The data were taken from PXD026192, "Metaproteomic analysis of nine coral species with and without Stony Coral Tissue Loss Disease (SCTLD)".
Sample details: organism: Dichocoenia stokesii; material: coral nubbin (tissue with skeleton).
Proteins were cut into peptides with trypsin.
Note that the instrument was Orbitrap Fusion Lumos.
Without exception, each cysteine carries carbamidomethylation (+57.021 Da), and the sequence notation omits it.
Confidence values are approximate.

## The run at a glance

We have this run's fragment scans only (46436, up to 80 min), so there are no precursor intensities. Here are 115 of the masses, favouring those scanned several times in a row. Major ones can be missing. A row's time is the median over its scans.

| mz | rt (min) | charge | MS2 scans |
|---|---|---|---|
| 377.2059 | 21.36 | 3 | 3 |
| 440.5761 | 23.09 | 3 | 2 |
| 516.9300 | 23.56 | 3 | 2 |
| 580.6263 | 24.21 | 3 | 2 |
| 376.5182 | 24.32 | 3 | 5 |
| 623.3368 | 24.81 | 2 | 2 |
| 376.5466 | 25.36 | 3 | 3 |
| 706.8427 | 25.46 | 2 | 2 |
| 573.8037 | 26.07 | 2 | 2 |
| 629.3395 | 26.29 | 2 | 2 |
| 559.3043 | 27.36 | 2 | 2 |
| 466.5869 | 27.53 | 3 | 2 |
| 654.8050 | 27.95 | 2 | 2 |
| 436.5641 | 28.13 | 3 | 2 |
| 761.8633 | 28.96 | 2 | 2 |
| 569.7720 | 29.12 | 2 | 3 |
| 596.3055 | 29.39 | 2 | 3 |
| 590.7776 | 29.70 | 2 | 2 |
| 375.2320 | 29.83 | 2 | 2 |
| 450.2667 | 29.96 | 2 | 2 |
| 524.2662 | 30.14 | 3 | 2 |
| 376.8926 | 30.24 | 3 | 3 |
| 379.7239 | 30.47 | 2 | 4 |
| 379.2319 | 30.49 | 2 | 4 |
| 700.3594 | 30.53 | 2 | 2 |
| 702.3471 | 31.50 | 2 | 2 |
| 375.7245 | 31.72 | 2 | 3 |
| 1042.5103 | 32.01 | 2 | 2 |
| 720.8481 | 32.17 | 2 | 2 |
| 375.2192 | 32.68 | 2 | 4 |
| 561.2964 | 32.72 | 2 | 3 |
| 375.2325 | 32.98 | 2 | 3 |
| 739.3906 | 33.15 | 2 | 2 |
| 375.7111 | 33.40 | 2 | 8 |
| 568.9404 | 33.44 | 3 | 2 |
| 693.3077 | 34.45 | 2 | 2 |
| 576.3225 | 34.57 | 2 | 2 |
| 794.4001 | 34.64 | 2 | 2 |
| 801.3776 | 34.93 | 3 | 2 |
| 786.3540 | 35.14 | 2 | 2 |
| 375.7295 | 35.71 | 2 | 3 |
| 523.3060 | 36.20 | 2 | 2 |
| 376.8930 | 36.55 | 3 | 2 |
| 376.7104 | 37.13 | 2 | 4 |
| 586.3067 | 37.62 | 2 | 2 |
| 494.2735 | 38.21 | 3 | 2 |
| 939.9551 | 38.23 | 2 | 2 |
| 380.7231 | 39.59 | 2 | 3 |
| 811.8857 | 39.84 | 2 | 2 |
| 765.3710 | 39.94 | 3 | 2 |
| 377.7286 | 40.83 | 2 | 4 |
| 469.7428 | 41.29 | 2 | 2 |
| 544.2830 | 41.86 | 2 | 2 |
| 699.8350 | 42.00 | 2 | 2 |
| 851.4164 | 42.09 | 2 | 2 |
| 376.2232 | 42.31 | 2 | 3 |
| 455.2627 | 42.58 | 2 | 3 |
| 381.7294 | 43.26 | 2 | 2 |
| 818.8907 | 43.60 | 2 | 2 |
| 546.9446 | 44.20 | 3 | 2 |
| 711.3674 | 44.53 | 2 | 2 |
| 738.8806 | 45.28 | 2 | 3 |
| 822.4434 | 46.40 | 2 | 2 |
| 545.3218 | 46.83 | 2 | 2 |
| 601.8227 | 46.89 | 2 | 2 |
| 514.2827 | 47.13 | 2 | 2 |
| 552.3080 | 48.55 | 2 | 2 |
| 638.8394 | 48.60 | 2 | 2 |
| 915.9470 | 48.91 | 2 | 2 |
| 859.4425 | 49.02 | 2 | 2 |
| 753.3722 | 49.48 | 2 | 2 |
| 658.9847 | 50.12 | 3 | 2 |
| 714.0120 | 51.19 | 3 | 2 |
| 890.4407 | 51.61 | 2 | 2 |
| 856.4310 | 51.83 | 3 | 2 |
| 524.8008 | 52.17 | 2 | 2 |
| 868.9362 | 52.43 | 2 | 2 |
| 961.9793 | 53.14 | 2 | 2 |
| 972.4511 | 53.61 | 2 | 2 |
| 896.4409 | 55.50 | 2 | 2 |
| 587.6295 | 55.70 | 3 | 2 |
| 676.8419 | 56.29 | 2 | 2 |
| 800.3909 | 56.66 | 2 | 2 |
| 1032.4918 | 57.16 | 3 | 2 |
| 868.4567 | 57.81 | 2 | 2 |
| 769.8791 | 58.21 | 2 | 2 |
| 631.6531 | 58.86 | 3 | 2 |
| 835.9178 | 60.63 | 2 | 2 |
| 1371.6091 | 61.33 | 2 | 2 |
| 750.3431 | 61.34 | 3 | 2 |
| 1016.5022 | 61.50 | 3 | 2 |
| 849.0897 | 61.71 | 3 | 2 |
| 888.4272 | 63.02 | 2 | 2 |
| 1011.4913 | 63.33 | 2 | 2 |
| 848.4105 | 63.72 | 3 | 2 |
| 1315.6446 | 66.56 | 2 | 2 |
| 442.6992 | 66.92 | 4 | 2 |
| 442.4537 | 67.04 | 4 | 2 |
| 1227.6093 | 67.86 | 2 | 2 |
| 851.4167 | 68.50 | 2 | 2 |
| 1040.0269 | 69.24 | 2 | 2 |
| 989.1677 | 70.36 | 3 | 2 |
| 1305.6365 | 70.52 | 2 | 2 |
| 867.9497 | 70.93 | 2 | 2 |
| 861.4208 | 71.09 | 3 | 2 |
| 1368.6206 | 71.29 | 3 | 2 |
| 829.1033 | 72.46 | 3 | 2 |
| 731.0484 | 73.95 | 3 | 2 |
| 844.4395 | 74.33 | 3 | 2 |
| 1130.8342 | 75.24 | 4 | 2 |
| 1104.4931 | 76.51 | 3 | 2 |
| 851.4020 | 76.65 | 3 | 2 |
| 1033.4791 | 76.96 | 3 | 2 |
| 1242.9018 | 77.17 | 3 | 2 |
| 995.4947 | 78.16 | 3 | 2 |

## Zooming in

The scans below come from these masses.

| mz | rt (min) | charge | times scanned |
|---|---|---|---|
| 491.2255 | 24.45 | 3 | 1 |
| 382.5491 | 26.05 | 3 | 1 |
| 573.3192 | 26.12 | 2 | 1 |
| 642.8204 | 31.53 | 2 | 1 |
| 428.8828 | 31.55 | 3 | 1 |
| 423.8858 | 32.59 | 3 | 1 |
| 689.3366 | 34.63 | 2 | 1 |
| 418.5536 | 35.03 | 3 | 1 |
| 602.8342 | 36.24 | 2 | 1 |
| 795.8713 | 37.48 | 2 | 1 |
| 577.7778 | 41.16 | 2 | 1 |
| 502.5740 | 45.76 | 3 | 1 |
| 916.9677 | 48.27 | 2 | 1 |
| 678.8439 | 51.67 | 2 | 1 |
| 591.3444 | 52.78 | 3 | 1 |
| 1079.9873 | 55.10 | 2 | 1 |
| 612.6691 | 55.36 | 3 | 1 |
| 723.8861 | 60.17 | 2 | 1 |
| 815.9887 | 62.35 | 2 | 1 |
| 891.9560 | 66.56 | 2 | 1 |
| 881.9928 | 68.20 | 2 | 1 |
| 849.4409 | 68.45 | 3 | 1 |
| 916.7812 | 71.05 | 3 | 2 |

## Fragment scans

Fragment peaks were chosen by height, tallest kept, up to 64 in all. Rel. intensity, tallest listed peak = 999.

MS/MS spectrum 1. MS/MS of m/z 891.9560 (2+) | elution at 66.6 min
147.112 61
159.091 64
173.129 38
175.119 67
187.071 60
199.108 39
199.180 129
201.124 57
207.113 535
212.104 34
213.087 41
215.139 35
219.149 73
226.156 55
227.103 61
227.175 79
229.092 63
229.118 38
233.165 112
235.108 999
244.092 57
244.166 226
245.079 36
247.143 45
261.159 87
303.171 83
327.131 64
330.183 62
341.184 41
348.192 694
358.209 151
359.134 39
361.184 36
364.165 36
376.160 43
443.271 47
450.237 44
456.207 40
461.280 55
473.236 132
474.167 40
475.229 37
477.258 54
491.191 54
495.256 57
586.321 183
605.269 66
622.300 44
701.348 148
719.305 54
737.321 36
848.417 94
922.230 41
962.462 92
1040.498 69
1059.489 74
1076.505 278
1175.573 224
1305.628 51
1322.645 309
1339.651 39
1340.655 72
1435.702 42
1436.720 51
Fragment assignments: no ion series assigned
Best match: unknown

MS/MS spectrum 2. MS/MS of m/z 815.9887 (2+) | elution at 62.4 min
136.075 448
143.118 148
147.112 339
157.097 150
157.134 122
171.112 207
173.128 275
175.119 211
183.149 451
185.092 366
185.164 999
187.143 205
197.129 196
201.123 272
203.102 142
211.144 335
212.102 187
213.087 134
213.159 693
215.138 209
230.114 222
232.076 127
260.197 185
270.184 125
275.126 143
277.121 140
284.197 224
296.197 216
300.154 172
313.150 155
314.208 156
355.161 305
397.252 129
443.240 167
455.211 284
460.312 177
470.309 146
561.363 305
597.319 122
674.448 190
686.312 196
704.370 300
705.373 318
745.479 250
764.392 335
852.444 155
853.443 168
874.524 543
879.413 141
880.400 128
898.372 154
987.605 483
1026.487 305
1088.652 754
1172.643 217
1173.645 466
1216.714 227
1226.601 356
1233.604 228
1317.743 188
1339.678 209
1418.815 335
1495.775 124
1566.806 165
Fragment assignments: y1 (147.11); a2 (185.16); b2 (213.16); y2 (260.20); b3-H2O (296.20); b3 (314.21); y4 (460.31); y5 (561.36); y6 (674.45); y7 (745.48); y8 (874.52); y9 (987.61); y10 (1088.65); y11 (1216.71); y12 (1317.74); y13 (1418.82)
Best match: VITTQTIEALTTVLK
Conf.: high

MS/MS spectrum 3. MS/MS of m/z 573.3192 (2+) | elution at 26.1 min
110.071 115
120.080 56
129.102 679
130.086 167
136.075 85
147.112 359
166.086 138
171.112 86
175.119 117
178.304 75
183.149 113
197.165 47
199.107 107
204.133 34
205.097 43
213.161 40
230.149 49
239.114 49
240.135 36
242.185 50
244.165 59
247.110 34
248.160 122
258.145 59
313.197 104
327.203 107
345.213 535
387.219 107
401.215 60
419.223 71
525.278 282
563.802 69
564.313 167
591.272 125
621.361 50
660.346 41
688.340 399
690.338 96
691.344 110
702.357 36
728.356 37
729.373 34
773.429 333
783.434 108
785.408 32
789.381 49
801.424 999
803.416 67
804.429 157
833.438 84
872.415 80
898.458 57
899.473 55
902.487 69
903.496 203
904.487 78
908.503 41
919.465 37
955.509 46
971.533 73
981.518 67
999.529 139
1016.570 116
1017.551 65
Fragment assignments: a2 (129.10); y1-NH3 (130.09); imm(Y) (136.08); y1 (147.11); int PT-CO (171.11); int PT (199.11); y2-H2O (230.15); y2 (248.16); b3 (313.20); y3-H2O (327.20); y3 (345.21); b7^2 (401.22); b5 (525.28); precursor-H2O^2 (564.31); y5 (621.36); a6 (660.35); b6 (688.34); a7 (773.43); b7 (801.42); y7 (833.44); y8-H2O (971.53); b9-H2O (981.52); b9 (999.53)
Best match: VGRPDYLPTK
Conf.: high

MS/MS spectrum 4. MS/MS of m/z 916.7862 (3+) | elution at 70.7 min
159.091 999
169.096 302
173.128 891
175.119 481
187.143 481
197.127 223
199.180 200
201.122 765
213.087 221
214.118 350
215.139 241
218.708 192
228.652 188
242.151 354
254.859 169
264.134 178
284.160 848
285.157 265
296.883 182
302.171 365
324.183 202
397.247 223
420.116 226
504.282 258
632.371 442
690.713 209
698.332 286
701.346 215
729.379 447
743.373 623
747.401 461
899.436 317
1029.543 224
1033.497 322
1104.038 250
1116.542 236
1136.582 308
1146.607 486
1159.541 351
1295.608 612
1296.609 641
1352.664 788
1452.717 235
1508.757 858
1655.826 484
Fragment assignments: a2 (173.13); y1 (175.12); int LT-CO (187.14); int LT-H2O (197.13); b2 (201.12); int LT (215.14); int LQ (242.15); b3-H2O (284.16); b3 (302.17); b4-H2O (397.25); y4 (504.28); y5 (632.37); y6-H2O (729.38); y6 (747.40); y9 (1136.58); y11 (1352.66); y13 (1508.76); y14 (1655.83)
Best match: SLTLQYMANAFGVSEEFIDKELSR
Conf.: fairly high

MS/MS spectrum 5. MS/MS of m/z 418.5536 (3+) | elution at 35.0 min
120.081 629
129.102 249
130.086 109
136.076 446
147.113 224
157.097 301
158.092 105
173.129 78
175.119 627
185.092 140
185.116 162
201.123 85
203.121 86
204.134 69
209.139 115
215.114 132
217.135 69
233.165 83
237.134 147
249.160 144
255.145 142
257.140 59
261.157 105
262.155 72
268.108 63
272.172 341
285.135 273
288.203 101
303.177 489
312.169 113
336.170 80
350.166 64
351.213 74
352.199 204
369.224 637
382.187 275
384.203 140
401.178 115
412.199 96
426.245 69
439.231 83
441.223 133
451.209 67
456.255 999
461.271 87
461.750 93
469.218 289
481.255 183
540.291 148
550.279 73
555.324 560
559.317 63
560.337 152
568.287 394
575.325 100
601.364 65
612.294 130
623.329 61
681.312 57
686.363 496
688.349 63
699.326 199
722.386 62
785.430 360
Fragment assignments: imm(F) (120.08); a2 (157.10); y1-NH3 (158.09); y1 (175.12); b2 (185.09); y3^2 (185.12); int HV-CO (209.14); int HV (237.13); y2-NH3 (255.15); int FH-CO (257.14); y2 (272.17); int FH (285.14); b6^2 (350.17); y3-H2O (351.21); y3-NH3 (352.20); y3 (369.22); int PFH (382.19); int FHV (384.20); y4-NH3 (439.23); a4 (441.22); b4-H2O (451.21); y4 (456.26); y8^2 (461.75); b4 (469.22); int PFHV (481.26); a5 (540.29); b5-H2O (550.28); y5 (555.32); b5 (568.29); int PFHVM (612.29); b6-H2O (681.31); y6 (686.36); b6 (699.33); y7 (785.43)
Best match: SPFHVMVSPPR
Conf.: high

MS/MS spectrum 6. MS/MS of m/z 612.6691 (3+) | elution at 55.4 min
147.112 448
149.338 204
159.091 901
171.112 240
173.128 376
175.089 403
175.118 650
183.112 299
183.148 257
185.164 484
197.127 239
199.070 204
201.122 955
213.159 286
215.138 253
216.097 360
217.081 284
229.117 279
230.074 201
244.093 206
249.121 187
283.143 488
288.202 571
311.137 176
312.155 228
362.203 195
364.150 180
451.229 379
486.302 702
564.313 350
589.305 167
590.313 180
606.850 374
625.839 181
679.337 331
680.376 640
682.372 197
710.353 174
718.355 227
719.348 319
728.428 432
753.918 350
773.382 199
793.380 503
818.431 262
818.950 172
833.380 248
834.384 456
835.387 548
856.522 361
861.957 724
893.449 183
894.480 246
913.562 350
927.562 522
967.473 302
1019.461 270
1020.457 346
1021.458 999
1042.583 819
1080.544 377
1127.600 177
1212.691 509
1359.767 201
Fragment assignments: a2 (173.13); y1 (175.12); b2-H2O (183.11); b2 (201.12); b3-H2O (312.16); int SEF (364.15); y11^2 (606.85); y12^2 (680.38); y13^2 (753.92); b14-NH3^2 (773.38); y14^2 (818.43); y15^2 (861.96); y9 (1042.58); y11 (1212.69); y12 (1359.77)
Best match: ISEFFGIEAKEIPTVR
Conf.: high
Probable co-eluting peptide: AMWDEWDLR [z=2] - y2 (288.20); y4 (589.31); y5 (718.36); y6 (833.38); y7 (1019.46)

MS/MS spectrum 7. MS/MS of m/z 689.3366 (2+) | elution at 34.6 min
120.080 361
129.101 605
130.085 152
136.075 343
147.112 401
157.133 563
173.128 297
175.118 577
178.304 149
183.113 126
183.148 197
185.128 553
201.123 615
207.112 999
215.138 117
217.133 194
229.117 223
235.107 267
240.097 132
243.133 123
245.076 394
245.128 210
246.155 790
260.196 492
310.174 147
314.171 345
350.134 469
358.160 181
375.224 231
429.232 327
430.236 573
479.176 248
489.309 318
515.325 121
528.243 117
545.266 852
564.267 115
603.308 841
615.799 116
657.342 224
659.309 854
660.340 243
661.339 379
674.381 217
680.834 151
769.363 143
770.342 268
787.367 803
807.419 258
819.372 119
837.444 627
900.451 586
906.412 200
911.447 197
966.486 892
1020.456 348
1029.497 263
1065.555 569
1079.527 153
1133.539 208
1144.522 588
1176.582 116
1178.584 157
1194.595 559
Fragment assignments: imm(F) (120.08); y1 (175.12); a2 (217.13); b2 (245.13); y5 (603.31); y11^2 (615.80); y8 (906.41); y9 (1020.46); y10 (1133.54)
Best match: FPLNSTDPTTER
Conf.: high

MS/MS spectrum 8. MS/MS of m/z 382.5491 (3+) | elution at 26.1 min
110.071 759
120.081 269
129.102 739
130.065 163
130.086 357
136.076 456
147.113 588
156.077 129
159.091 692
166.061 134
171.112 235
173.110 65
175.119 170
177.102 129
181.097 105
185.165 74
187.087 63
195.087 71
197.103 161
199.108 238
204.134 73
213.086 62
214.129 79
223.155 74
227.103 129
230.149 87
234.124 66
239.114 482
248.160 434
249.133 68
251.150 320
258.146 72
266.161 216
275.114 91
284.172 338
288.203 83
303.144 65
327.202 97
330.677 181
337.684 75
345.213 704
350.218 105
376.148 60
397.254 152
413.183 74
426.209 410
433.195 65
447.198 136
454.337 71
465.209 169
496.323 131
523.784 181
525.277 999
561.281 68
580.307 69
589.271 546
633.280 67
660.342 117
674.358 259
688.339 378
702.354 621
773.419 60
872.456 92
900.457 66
Same neutral mass as scan 3, at another charge and at about the same time. Recurring here: that scan's b5, b6, y1, y2 and y3.
Fragment assignments: a2 (129.10); y1-NH3 (130.09); imm(Y) (136.08); y1 (147.11); y3^2 (173.11); y2-H2O (230.15); y2 (248.16); y3-H2O (327.20); y3 (345.21); int PDY (376.15); int GRPD (426.21); y9^2 (523.78); b5 (525.28); a6 (660.34); b6 (688.34)
Best match: VGRPDYLPTK
Conf.: high

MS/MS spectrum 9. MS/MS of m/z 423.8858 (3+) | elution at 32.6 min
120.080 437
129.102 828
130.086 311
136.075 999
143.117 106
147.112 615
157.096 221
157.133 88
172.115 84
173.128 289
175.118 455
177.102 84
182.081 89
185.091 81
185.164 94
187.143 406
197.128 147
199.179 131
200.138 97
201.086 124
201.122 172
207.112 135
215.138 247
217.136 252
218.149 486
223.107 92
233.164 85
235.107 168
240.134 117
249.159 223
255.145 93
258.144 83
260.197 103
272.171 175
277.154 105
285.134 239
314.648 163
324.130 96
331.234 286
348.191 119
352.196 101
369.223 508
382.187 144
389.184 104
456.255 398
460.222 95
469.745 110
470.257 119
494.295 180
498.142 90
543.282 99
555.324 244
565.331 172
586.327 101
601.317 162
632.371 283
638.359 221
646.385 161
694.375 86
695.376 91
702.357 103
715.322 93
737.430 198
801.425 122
Against scan 5, the neutral mass is about 16.00 Da heavier. Shared peaks include scan 5's b2, y1, y2, y3, y4 and y5. Moved by the same mass, divided by the ion's charge: scan 5's b6 to 715.32, y6 to 702.36, y7 to 801.43, y8^2 to 469.75.
Fragment assignments: imm(F) (120.08); a2 (157.10); y1 (175.12); b2 (185.09); y2-NH3 (255.15); y2 (272.17); y3-NH3 (352.20); y3 (369.22); int PFH (382.19); y4 (456.26); y8^2 (469.75); y9^2 (543.28); y5 (555.32); y6-CH4SO (638.36); y6 (702.36); b6 (715.32); y7-CH4SO (737.43); y7 (801.43)
Best match: SPFHVM[Oxidation]VSPPR
Conf.: high

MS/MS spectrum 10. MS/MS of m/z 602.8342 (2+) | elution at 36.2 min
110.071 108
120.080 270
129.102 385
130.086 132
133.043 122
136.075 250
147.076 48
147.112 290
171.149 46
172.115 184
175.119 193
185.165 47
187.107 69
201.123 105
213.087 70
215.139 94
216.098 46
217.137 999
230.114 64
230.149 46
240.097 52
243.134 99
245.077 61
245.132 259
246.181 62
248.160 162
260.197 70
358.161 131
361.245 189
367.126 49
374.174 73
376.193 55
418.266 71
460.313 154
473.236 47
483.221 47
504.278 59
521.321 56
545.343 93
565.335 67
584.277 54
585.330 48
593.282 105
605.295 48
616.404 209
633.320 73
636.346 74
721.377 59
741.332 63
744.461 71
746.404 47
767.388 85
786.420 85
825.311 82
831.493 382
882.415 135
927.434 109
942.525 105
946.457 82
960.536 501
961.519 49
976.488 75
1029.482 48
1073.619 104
Fragment assignments: y1-H2O (129.10); y1-NH3 (130.09); y1 (147.11); int VT (201.12); int TI (215.14); int SQ (216.10); a2 (217.14); int LE (243.13); b2 (245.13); y2 (260.20); y3 (361.25); b3 (374.17); y4 (460.31); y6 (616.40); y7 (744.46); y8 (831.49); y9-H2O (942.53); y9 (960.54); y10 (1073.62)
Best match: MLESQGVVTIK
Conf.: high

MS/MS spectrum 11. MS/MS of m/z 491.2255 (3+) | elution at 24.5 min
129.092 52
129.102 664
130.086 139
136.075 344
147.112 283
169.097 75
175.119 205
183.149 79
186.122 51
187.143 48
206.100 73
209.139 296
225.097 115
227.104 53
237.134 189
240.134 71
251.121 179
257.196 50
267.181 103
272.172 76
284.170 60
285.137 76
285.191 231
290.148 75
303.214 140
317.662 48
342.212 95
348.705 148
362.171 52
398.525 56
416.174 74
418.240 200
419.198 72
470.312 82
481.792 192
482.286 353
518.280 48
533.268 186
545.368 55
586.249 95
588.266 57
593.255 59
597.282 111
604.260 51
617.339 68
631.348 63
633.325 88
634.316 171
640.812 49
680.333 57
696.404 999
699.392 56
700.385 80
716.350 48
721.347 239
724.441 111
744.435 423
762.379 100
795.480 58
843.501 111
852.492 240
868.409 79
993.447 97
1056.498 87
Fragment assignments: y1-H2O (129.10); y1-NH3 (130.09); y1 (147.11); a2 (251.12); y2 (303.21); y5^2 (317.66); y10^3 (398.53); b3 (416.17); y3 (418.24); y4 (533.27); b5-H2O (586.25); y10^2 (597.28); b5 (604.26); y5 (634.32); y6 (721.35); y7 (868.41); y9 (1056.50)
Best match: MFHSTFSTDDRK
Conf.: high

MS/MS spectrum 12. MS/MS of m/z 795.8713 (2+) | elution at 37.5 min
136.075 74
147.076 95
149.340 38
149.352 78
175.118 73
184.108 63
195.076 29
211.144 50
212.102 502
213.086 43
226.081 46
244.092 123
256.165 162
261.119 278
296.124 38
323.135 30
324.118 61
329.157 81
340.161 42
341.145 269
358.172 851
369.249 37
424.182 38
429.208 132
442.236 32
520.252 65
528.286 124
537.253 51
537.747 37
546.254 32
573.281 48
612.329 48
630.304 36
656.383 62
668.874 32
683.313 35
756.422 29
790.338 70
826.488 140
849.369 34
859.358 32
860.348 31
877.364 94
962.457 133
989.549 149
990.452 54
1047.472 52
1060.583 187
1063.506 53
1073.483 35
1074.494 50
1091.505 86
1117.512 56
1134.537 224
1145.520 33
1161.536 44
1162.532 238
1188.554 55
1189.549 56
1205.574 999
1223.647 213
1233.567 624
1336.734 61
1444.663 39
Fragment assignments: y1 (147.08); int PN-CO (184.11); int PN (212.10); y2-NH3 (244.09); y2 (261.12); b3 (329.16); y3-H2O (340.16); y3-NH3 (341.15); y3 (358.17); y4 (429.21); b4 (442.24); b10-H2O^2 (537.25); b10^2 (546.25); b5 (573.28); b6 (630.30); b7 (790.34); a8 (849.37); b8-H2O (859.36); b8-NH3 (860.35); b8 (877.36); a9 (962.46); b9 (990.45); a10 (1063.51); b10-H2O (1073.48); b10 (1091.51); a11 (1134.54); b11-NH3 (1145.52); b11 (1162.53); a12 (1205.57); b12 (1233.57); b14 (1444.66)
Best match: RGDLMGCSITAAPNQ
Conf.: high

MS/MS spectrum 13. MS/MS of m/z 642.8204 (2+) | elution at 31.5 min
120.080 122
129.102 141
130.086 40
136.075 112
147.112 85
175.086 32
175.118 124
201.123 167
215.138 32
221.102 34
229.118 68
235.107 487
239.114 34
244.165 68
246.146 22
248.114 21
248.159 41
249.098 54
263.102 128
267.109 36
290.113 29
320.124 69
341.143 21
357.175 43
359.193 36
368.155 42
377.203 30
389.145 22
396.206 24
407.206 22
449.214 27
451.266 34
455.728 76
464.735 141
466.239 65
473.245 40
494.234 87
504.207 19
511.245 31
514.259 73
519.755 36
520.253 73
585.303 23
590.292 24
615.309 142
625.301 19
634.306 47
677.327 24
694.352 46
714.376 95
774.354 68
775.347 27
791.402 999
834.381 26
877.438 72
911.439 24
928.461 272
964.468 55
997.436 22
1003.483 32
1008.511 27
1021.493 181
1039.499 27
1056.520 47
Fragment assignments: imm(Y) (136.08); y1 (175.12); a2 (201.12); b2 (229.12); int PNE (341.14); b3 (357.18); y6^2 (396.21); y3 (451.27); y7-H2O^2 (455.73); y7^2 (464.74); a4 (466.24); b4 (494.23); int PNEY (504.21); y8-H2O^2 (519.76); y8-NH3^2 (520.25); y9^2 (585.30); precursor-NH3^2 (634.31); y5-NH3 (677.33); y5 (694.35); y6 (791.40); b7 (834.38); y7-NH3 (911.44); y7 (928.46); b8 (997.44); y8-NH3 (1039.50); y8 (1056.52)
Best match: DLQHPNEYIR
Conf.: high

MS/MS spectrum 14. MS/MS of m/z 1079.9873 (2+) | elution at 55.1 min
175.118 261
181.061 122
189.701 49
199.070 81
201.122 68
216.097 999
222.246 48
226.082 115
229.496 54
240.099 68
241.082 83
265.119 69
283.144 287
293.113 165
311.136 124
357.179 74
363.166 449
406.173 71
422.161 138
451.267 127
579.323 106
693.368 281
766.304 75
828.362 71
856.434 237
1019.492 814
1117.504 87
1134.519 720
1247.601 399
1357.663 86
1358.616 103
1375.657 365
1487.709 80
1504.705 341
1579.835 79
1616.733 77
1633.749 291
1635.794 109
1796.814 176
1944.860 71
Fragment assignments: y1 (175.12); b2-NH3 (199.07); b2 (216.10); int YE-CO (265.12); int FY-CO (283.14); int YE (293.11); int FY (311.14); int QID (357.18); b3 (363.17); int YNQ (406.17); y3 (451.27); y4 (579.32); y5 (693.37); b6-H2O (766.30); y6 (856.43); y7 (1019.49); y8-NH3 (1117.50); y8 (1134.52); y9 (1247.60); y10-H2O (1357.66); y10 (1375.66); y11 (1504.71); y12-NH3 (1616.73); y12 (1633.75); y13 (1796.81)
Best match: SQFYEEQIDYYNQYIR
Conf.: high

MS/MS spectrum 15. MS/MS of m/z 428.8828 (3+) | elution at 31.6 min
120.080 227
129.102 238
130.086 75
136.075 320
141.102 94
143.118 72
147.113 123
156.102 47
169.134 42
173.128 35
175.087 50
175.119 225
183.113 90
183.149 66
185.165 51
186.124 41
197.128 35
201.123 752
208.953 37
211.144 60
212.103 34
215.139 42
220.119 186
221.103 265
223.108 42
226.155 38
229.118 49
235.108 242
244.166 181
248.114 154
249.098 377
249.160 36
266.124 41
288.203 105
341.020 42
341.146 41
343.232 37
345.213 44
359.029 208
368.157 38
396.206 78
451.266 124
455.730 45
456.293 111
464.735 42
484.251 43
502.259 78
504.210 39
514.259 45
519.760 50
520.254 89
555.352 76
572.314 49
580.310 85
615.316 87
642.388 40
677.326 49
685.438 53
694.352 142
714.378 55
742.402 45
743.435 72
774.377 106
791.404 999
The same neutral mass as scan 13, in a different charge state and at about the same time. Recurring here: scan 13's b2, y1, y3, y5, y6, y6^2 and y7^2.
Fragment assignments: imm(Y) (136.08); y1 (175.12); a2 (201.12); int PN (212.10); b2 (229.12); int QH (266.12); y2 (288.20); int PNE (341.15); y6^2 (396.21); y3 (451.27); y7-H2O^2 (455.73); y7^2 (464.74); int PNEY (504.21); y8-H2O^2 (519.76); y8-NH3^2 (520.25); y4 (580.31); y5-NH3 (677.33); y5 (694.35); y6-NH3 (774.38); y6 (791.40)
Best match: DLQHPNEYIR
Conf.: high

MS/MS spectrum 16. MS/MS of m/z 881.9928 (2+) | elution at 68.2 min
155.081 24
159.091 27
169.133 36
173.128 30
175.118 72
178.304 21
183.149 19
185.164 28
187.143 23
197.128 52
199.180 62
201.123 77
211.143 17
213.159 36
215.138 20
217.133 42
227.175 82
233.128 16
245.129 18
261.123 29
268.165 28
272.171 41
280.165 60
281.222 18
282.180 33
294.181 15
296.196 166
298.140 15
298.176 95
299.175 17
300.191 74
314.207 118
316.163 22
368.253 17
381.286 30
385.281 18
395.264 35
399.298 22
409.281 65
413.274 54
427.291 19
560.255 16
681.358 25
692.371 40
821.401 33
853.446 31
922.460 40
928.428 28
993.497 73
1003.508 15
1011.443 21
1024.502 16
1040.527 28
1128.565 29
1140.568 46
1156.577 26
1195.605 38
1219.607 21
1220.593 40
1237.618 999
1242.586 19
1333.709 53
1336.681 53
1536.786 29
Fragment assignments: int VP-CO (169.13); y1 (175.12); int LV-CO (185.16); int VP (197.13); int LV (213.16); int PF-CO (217.13); int PF (245.13); int PFA (316.16); y5 (692.37); y7 (922.46); y8 (993.50); y9 (1140.57); y10-H2O (1219.61); y10-NH3 (1220.59); y10 (1237.62); y11 (1336.68)
Best match: LQALVPFATEFQLER picked at isotope +1
Conf.: fairly high

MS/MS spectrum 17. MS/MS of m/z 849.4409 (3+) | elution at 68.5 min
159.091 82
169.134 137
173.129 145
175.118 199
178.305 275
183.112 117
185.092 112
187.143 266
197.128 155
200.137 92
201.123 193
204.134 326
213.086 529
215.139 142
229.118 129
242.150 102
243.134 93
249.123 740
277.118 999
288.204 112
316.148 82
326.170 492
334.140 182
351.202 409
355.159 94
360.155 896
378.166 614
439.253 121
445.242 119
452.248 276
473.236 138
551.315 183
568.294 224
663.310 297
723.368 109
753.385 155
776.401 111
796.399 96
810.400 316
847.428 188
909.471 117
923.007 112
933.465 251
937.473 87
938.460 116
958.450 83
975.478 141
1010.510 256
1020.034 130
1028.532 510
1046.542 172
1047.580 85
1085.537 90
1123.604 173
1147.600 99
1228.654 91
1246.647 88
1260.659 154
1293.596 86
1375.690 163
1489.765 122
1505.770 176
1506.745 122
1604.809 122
Fragment assignments: int TV-CO (173.13); int TV-H2O (183.11); int PD-CO (185.09); int TI-CO (187.14); int TI-H2O (197.13); int TV (201.12); y2 (204.13); int PD (213.09); int TI (215.14); int DL (229.12); int IE (243.13); a2 (249.12); b2 (277.12); int DVT (316.15); int IPD (326.17); y3 (351.20); b3-H2O (360.16); b3 (378.17); int IPDL (439.25); y4 (452.25); b4-H2O (473.24); y5 (551.32); int PDLIE (568.29); y7 (723.37); y8 (810.40); y9 (909.47); y10 (1010.51); y19-NH3^2 (1020.03); y19^2 (1028.53); y11 (1123.60); y12 (1260.66); y13 (1375.69)
Best match: FETIPDLIELDHLTVSGDVTFGK
Conf.: high

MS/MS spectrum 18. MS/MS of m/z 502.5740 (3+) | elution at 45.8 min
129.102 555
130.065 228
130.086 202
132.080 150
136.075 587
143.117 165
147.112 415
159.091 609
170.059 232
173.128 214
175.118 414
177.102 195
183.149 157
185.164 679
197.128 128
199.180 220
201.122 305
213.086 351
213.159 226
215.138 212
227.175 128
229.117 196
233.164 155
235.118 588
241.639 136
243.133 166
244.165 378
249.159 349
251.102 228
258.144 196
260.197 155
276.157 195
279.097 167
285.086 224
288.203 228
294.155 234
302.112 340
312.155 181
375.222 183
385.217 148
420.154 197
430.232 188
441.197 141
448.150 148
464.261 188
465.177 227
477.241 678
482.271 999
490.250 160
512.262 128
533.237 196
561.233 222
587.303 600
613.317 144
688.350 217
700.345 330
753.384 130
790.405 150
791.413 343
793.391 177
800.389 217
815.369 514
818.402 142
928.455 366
Fragment assignments: y1-H2O (129.10); y1-NH3 (130.09); imm(Y) (136.08); y1 (147.11); imm(W) (159.09); y4^2 (241.64); b2 (302.11); y3 (385.22); y4-H2O (464.26); b3 (465.18); y4 (482.27); y9-H2O^2 (512.26); y5 (613.32); y6 (700.35); y7 (815.37); y8 (928.46)
Best match: WDYILDSMPHTK
Conf.: high

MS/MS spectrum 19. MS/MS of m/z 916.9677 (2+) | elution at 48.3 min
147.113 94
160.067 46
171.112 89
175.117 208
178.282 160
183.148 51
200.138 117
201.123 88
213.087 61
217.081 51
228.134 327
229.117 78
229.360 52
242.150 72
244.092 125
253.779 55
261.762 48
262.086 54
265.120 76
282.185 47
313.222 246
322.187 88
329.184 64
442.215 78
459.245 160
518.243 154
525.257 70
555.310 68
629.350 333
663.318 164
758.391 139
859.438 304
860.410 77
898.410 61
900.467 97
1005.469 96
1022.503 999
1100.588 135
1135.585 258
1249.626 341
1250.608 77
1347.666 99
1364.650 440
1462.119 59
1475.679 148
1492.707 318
Fragment assignments: b2 (171.11); y1 (175.12); a3 (200.14); b3 (228.13); int IQ (242.15); int QN[Deamidated] (244.09); int YT (265.12); y2 (322.19); y3-NH3 (442.22); y3 (459.25); y5 (629.35); y6 (758.39); y7 (859.44); y8-NH3 (1005.47); y8 (1022.50); y9 (1135.59); y10 (1249.63); y11 (1364.65); y12-NH3 (1475.68); y12 (1492.71)
Best match: IGGIQN[Deamidated]NIYTEGLHFR
Conf.: medium
Next best: IGGIQNN[Deamidated]IYTEGLHFR (very low)
Localization is not certain.

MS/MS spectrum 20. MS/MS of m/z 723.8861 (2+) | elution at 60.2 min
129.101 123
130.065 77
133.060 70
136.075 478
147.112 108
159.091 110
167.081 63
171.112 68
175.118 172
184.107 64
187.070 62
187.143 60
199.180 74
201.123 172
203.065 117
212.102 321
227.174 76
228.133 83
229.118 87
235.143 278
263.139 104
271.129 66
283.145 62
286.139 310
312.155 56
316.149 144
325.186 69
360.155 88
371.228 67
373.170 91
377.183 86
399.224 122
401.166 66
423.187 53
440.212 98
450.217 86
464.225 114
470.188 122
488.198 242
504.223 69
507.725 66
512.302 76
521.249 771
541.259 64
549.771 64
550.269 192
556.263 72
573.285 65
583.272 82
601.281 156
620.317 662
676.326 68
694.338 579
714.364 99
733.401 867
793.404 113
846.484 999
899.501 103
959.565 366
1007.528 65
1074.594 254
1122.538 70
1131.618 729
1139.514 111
Fragment assignments: int IG (171.11); y1 (175.12); int IL-CO (199.18); int DI-CO (201.12); b2 (203.07); int IL (227.17); int DI (229.12); int DIG (286.14); b3 (316.15); b4 (373.17); int IGDI (399.22); int DIGD (401.17); y4 (464.23); b5-H2O (470.19); b5 (488.20); y5-NH3 (504.22); y5 (521.25); a6 (573.29); b6-H2O (583.27); b6 (601.28); y6 (620.32); b7 (714.36); y7 (733.40); y8 (846.48); y9 (959.57); y10 (1074.59); y11 (1131.62)
Best match: SDIGDILLVGGMTR
Conf.: high

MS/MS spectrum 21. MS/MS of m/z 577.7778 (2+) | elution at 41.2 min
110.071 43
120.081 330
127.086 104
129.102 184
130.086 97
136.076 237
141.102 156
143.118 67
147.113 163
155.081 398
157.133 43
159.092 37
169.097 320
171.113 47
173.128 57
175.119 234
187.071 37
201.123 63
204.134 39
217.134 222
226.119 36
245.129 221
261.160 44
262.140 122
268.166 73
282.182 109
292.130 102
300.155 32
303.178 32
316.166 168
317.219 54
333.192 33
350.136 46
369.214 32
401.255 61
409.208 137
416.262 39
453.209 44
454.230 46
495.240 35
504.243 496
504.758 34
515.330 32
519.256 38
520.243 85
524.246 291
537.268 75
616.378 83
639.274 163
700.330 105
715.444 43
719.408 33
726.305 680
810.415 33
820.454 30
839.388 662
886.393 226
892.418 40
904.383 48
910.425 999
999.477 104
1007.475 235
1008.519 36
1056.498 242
Fragment assignments: imm(F) (120.08); imm(Y) (136.08); int PA-CO (141.10); int PA (169.10); int LS-CO (173.13); y1 (175.12); int DA (187.07); int LS (201.12); a2 (217.13); b2 (245.13); int PAL (282.18); b3 (316.17); int DAY (350.14); int PALS (369.21); y3 (453.21); y9-H2O^2 (495.24); y9^2 (504.24); y4 (524.25); y5 (639.27); y6 (726.31); y7 (839.39); y8-H2O (892.42); y8 (910.43); y9 (1007.48)
Best match: FPALSDAYDR
Conf.: high

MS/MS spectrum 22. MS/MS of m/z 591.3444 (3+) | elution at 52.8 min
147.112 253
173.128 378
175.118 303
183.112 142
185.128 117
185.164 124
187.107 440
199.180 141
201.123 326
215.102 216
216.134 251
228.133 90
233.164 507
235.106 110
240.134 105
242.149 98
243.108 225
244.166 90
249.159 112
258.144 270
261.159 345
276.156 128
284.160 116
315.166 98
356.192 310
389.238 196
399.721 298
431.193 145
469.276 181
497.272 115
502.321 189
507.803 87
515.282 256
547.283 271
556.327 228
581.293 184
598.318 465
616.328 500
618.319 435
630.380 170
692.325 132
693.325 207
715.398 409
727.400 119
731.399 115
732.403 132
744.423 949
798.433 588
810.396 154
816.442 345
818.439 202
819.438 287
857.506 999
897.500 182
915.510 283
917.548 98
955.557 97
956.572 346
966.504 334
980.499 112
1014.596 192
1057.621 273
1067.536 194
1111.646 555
Fragment assignments: no ion series assigned
Best match: unassigned

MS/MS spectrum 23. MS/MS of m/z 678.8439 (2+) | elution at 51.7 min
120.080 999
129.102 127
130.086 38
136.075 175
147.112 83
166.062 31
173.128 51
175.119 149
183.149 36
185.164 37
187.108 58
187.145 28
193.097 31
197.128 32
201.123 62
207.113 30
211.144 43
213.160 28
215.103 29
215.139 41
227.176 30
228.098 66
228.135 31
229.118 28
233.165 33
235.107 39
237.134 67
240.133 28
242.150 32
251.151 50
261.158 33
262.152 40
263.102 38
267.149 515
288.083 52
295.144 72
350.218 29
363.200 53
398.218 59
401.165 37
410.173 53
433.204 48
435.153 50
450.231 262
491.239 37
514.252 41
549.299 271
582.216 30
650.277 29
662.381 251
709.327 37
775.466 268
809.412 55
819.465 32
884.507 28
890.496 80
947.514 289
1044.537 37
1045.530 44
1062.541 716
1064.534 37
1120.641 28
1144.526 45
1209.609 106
Fragment assignments: imm(F) (120.08); y1 (175.12); int LV-CO (185.16); int VS (187.11); int DL-CO (201.12); int LV (213.16); int LL (227.18); int DL (229.12); int FD-CO (235.11); y2 (262.15); int FD (263.10); a2 (267.15); int DGD (288.08); b2 (295.14); y3 (363.20); int DGDL (401.17); b3 (410.17); y4-NH3 (433.20); int FDGD (435.15); y4 (450.23); y5 (549.30); b5 (582.22); y6 (662.38); y7 (775.47); y8 (890.50); y9 (947.51); y10-H2O (1044.54); y10 (1062.54); y11 (1209.61)
Best match: FFDGDLLVSTSR
Conf.: high

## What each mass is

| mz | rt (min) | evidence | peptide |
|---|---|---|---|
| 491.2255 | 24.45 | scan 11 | MFHSTFSTDDRK |
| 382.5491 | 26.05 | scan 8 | VGRPDYLPTK |
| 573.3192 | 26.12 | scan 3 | VGRPDYLPTK |
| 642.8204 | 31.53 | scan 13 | DLQHPNEYIR |
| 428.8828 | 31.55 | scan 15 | DLQHPNEYIR |
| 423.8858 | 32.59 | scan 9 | SPFHVM[Oxidation]VSPPR |
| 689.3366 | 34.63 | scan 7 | FPLNSTDPTTER |
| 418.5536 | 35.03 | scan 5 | SPFHVMVSPPR |
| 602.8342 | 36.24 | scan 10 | MLESQGVVTIK |
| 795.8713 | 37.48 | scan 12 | RGDLMGCSITAAPNQ |
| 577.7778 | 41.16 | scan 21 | FPALSDAYDR |
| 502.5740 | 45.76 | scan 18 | WDYILDSMPHTK |
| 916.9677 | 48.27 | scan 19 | IGGIQN[Deamidated]NIYTEGLHFR (site uncertain) |
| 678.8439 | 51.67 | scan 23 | FFDGDLLVSTSR |
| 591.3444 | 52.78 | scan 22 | unknown |
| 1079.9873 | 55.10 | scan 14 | SQFYEEQIDYYNQYIR |
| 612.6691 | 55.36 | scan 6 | ISEFFGIEAKEIPTVR |
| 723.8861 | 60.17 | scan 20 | SDIGDILLVGGMTR |
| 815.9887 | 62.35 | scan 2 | VITTQTIEALTTVLK |
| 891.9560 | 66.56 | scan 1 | unknown |
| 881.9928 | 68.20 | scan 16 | LQALVPFATEFQLER picked at isotope +1 |
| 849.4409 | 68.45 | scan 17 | FETIPDLIELDHLTVSGDVTFGK |
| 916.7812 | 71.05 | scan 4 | SLTLQYMANAFGVSEEFIDKELSR |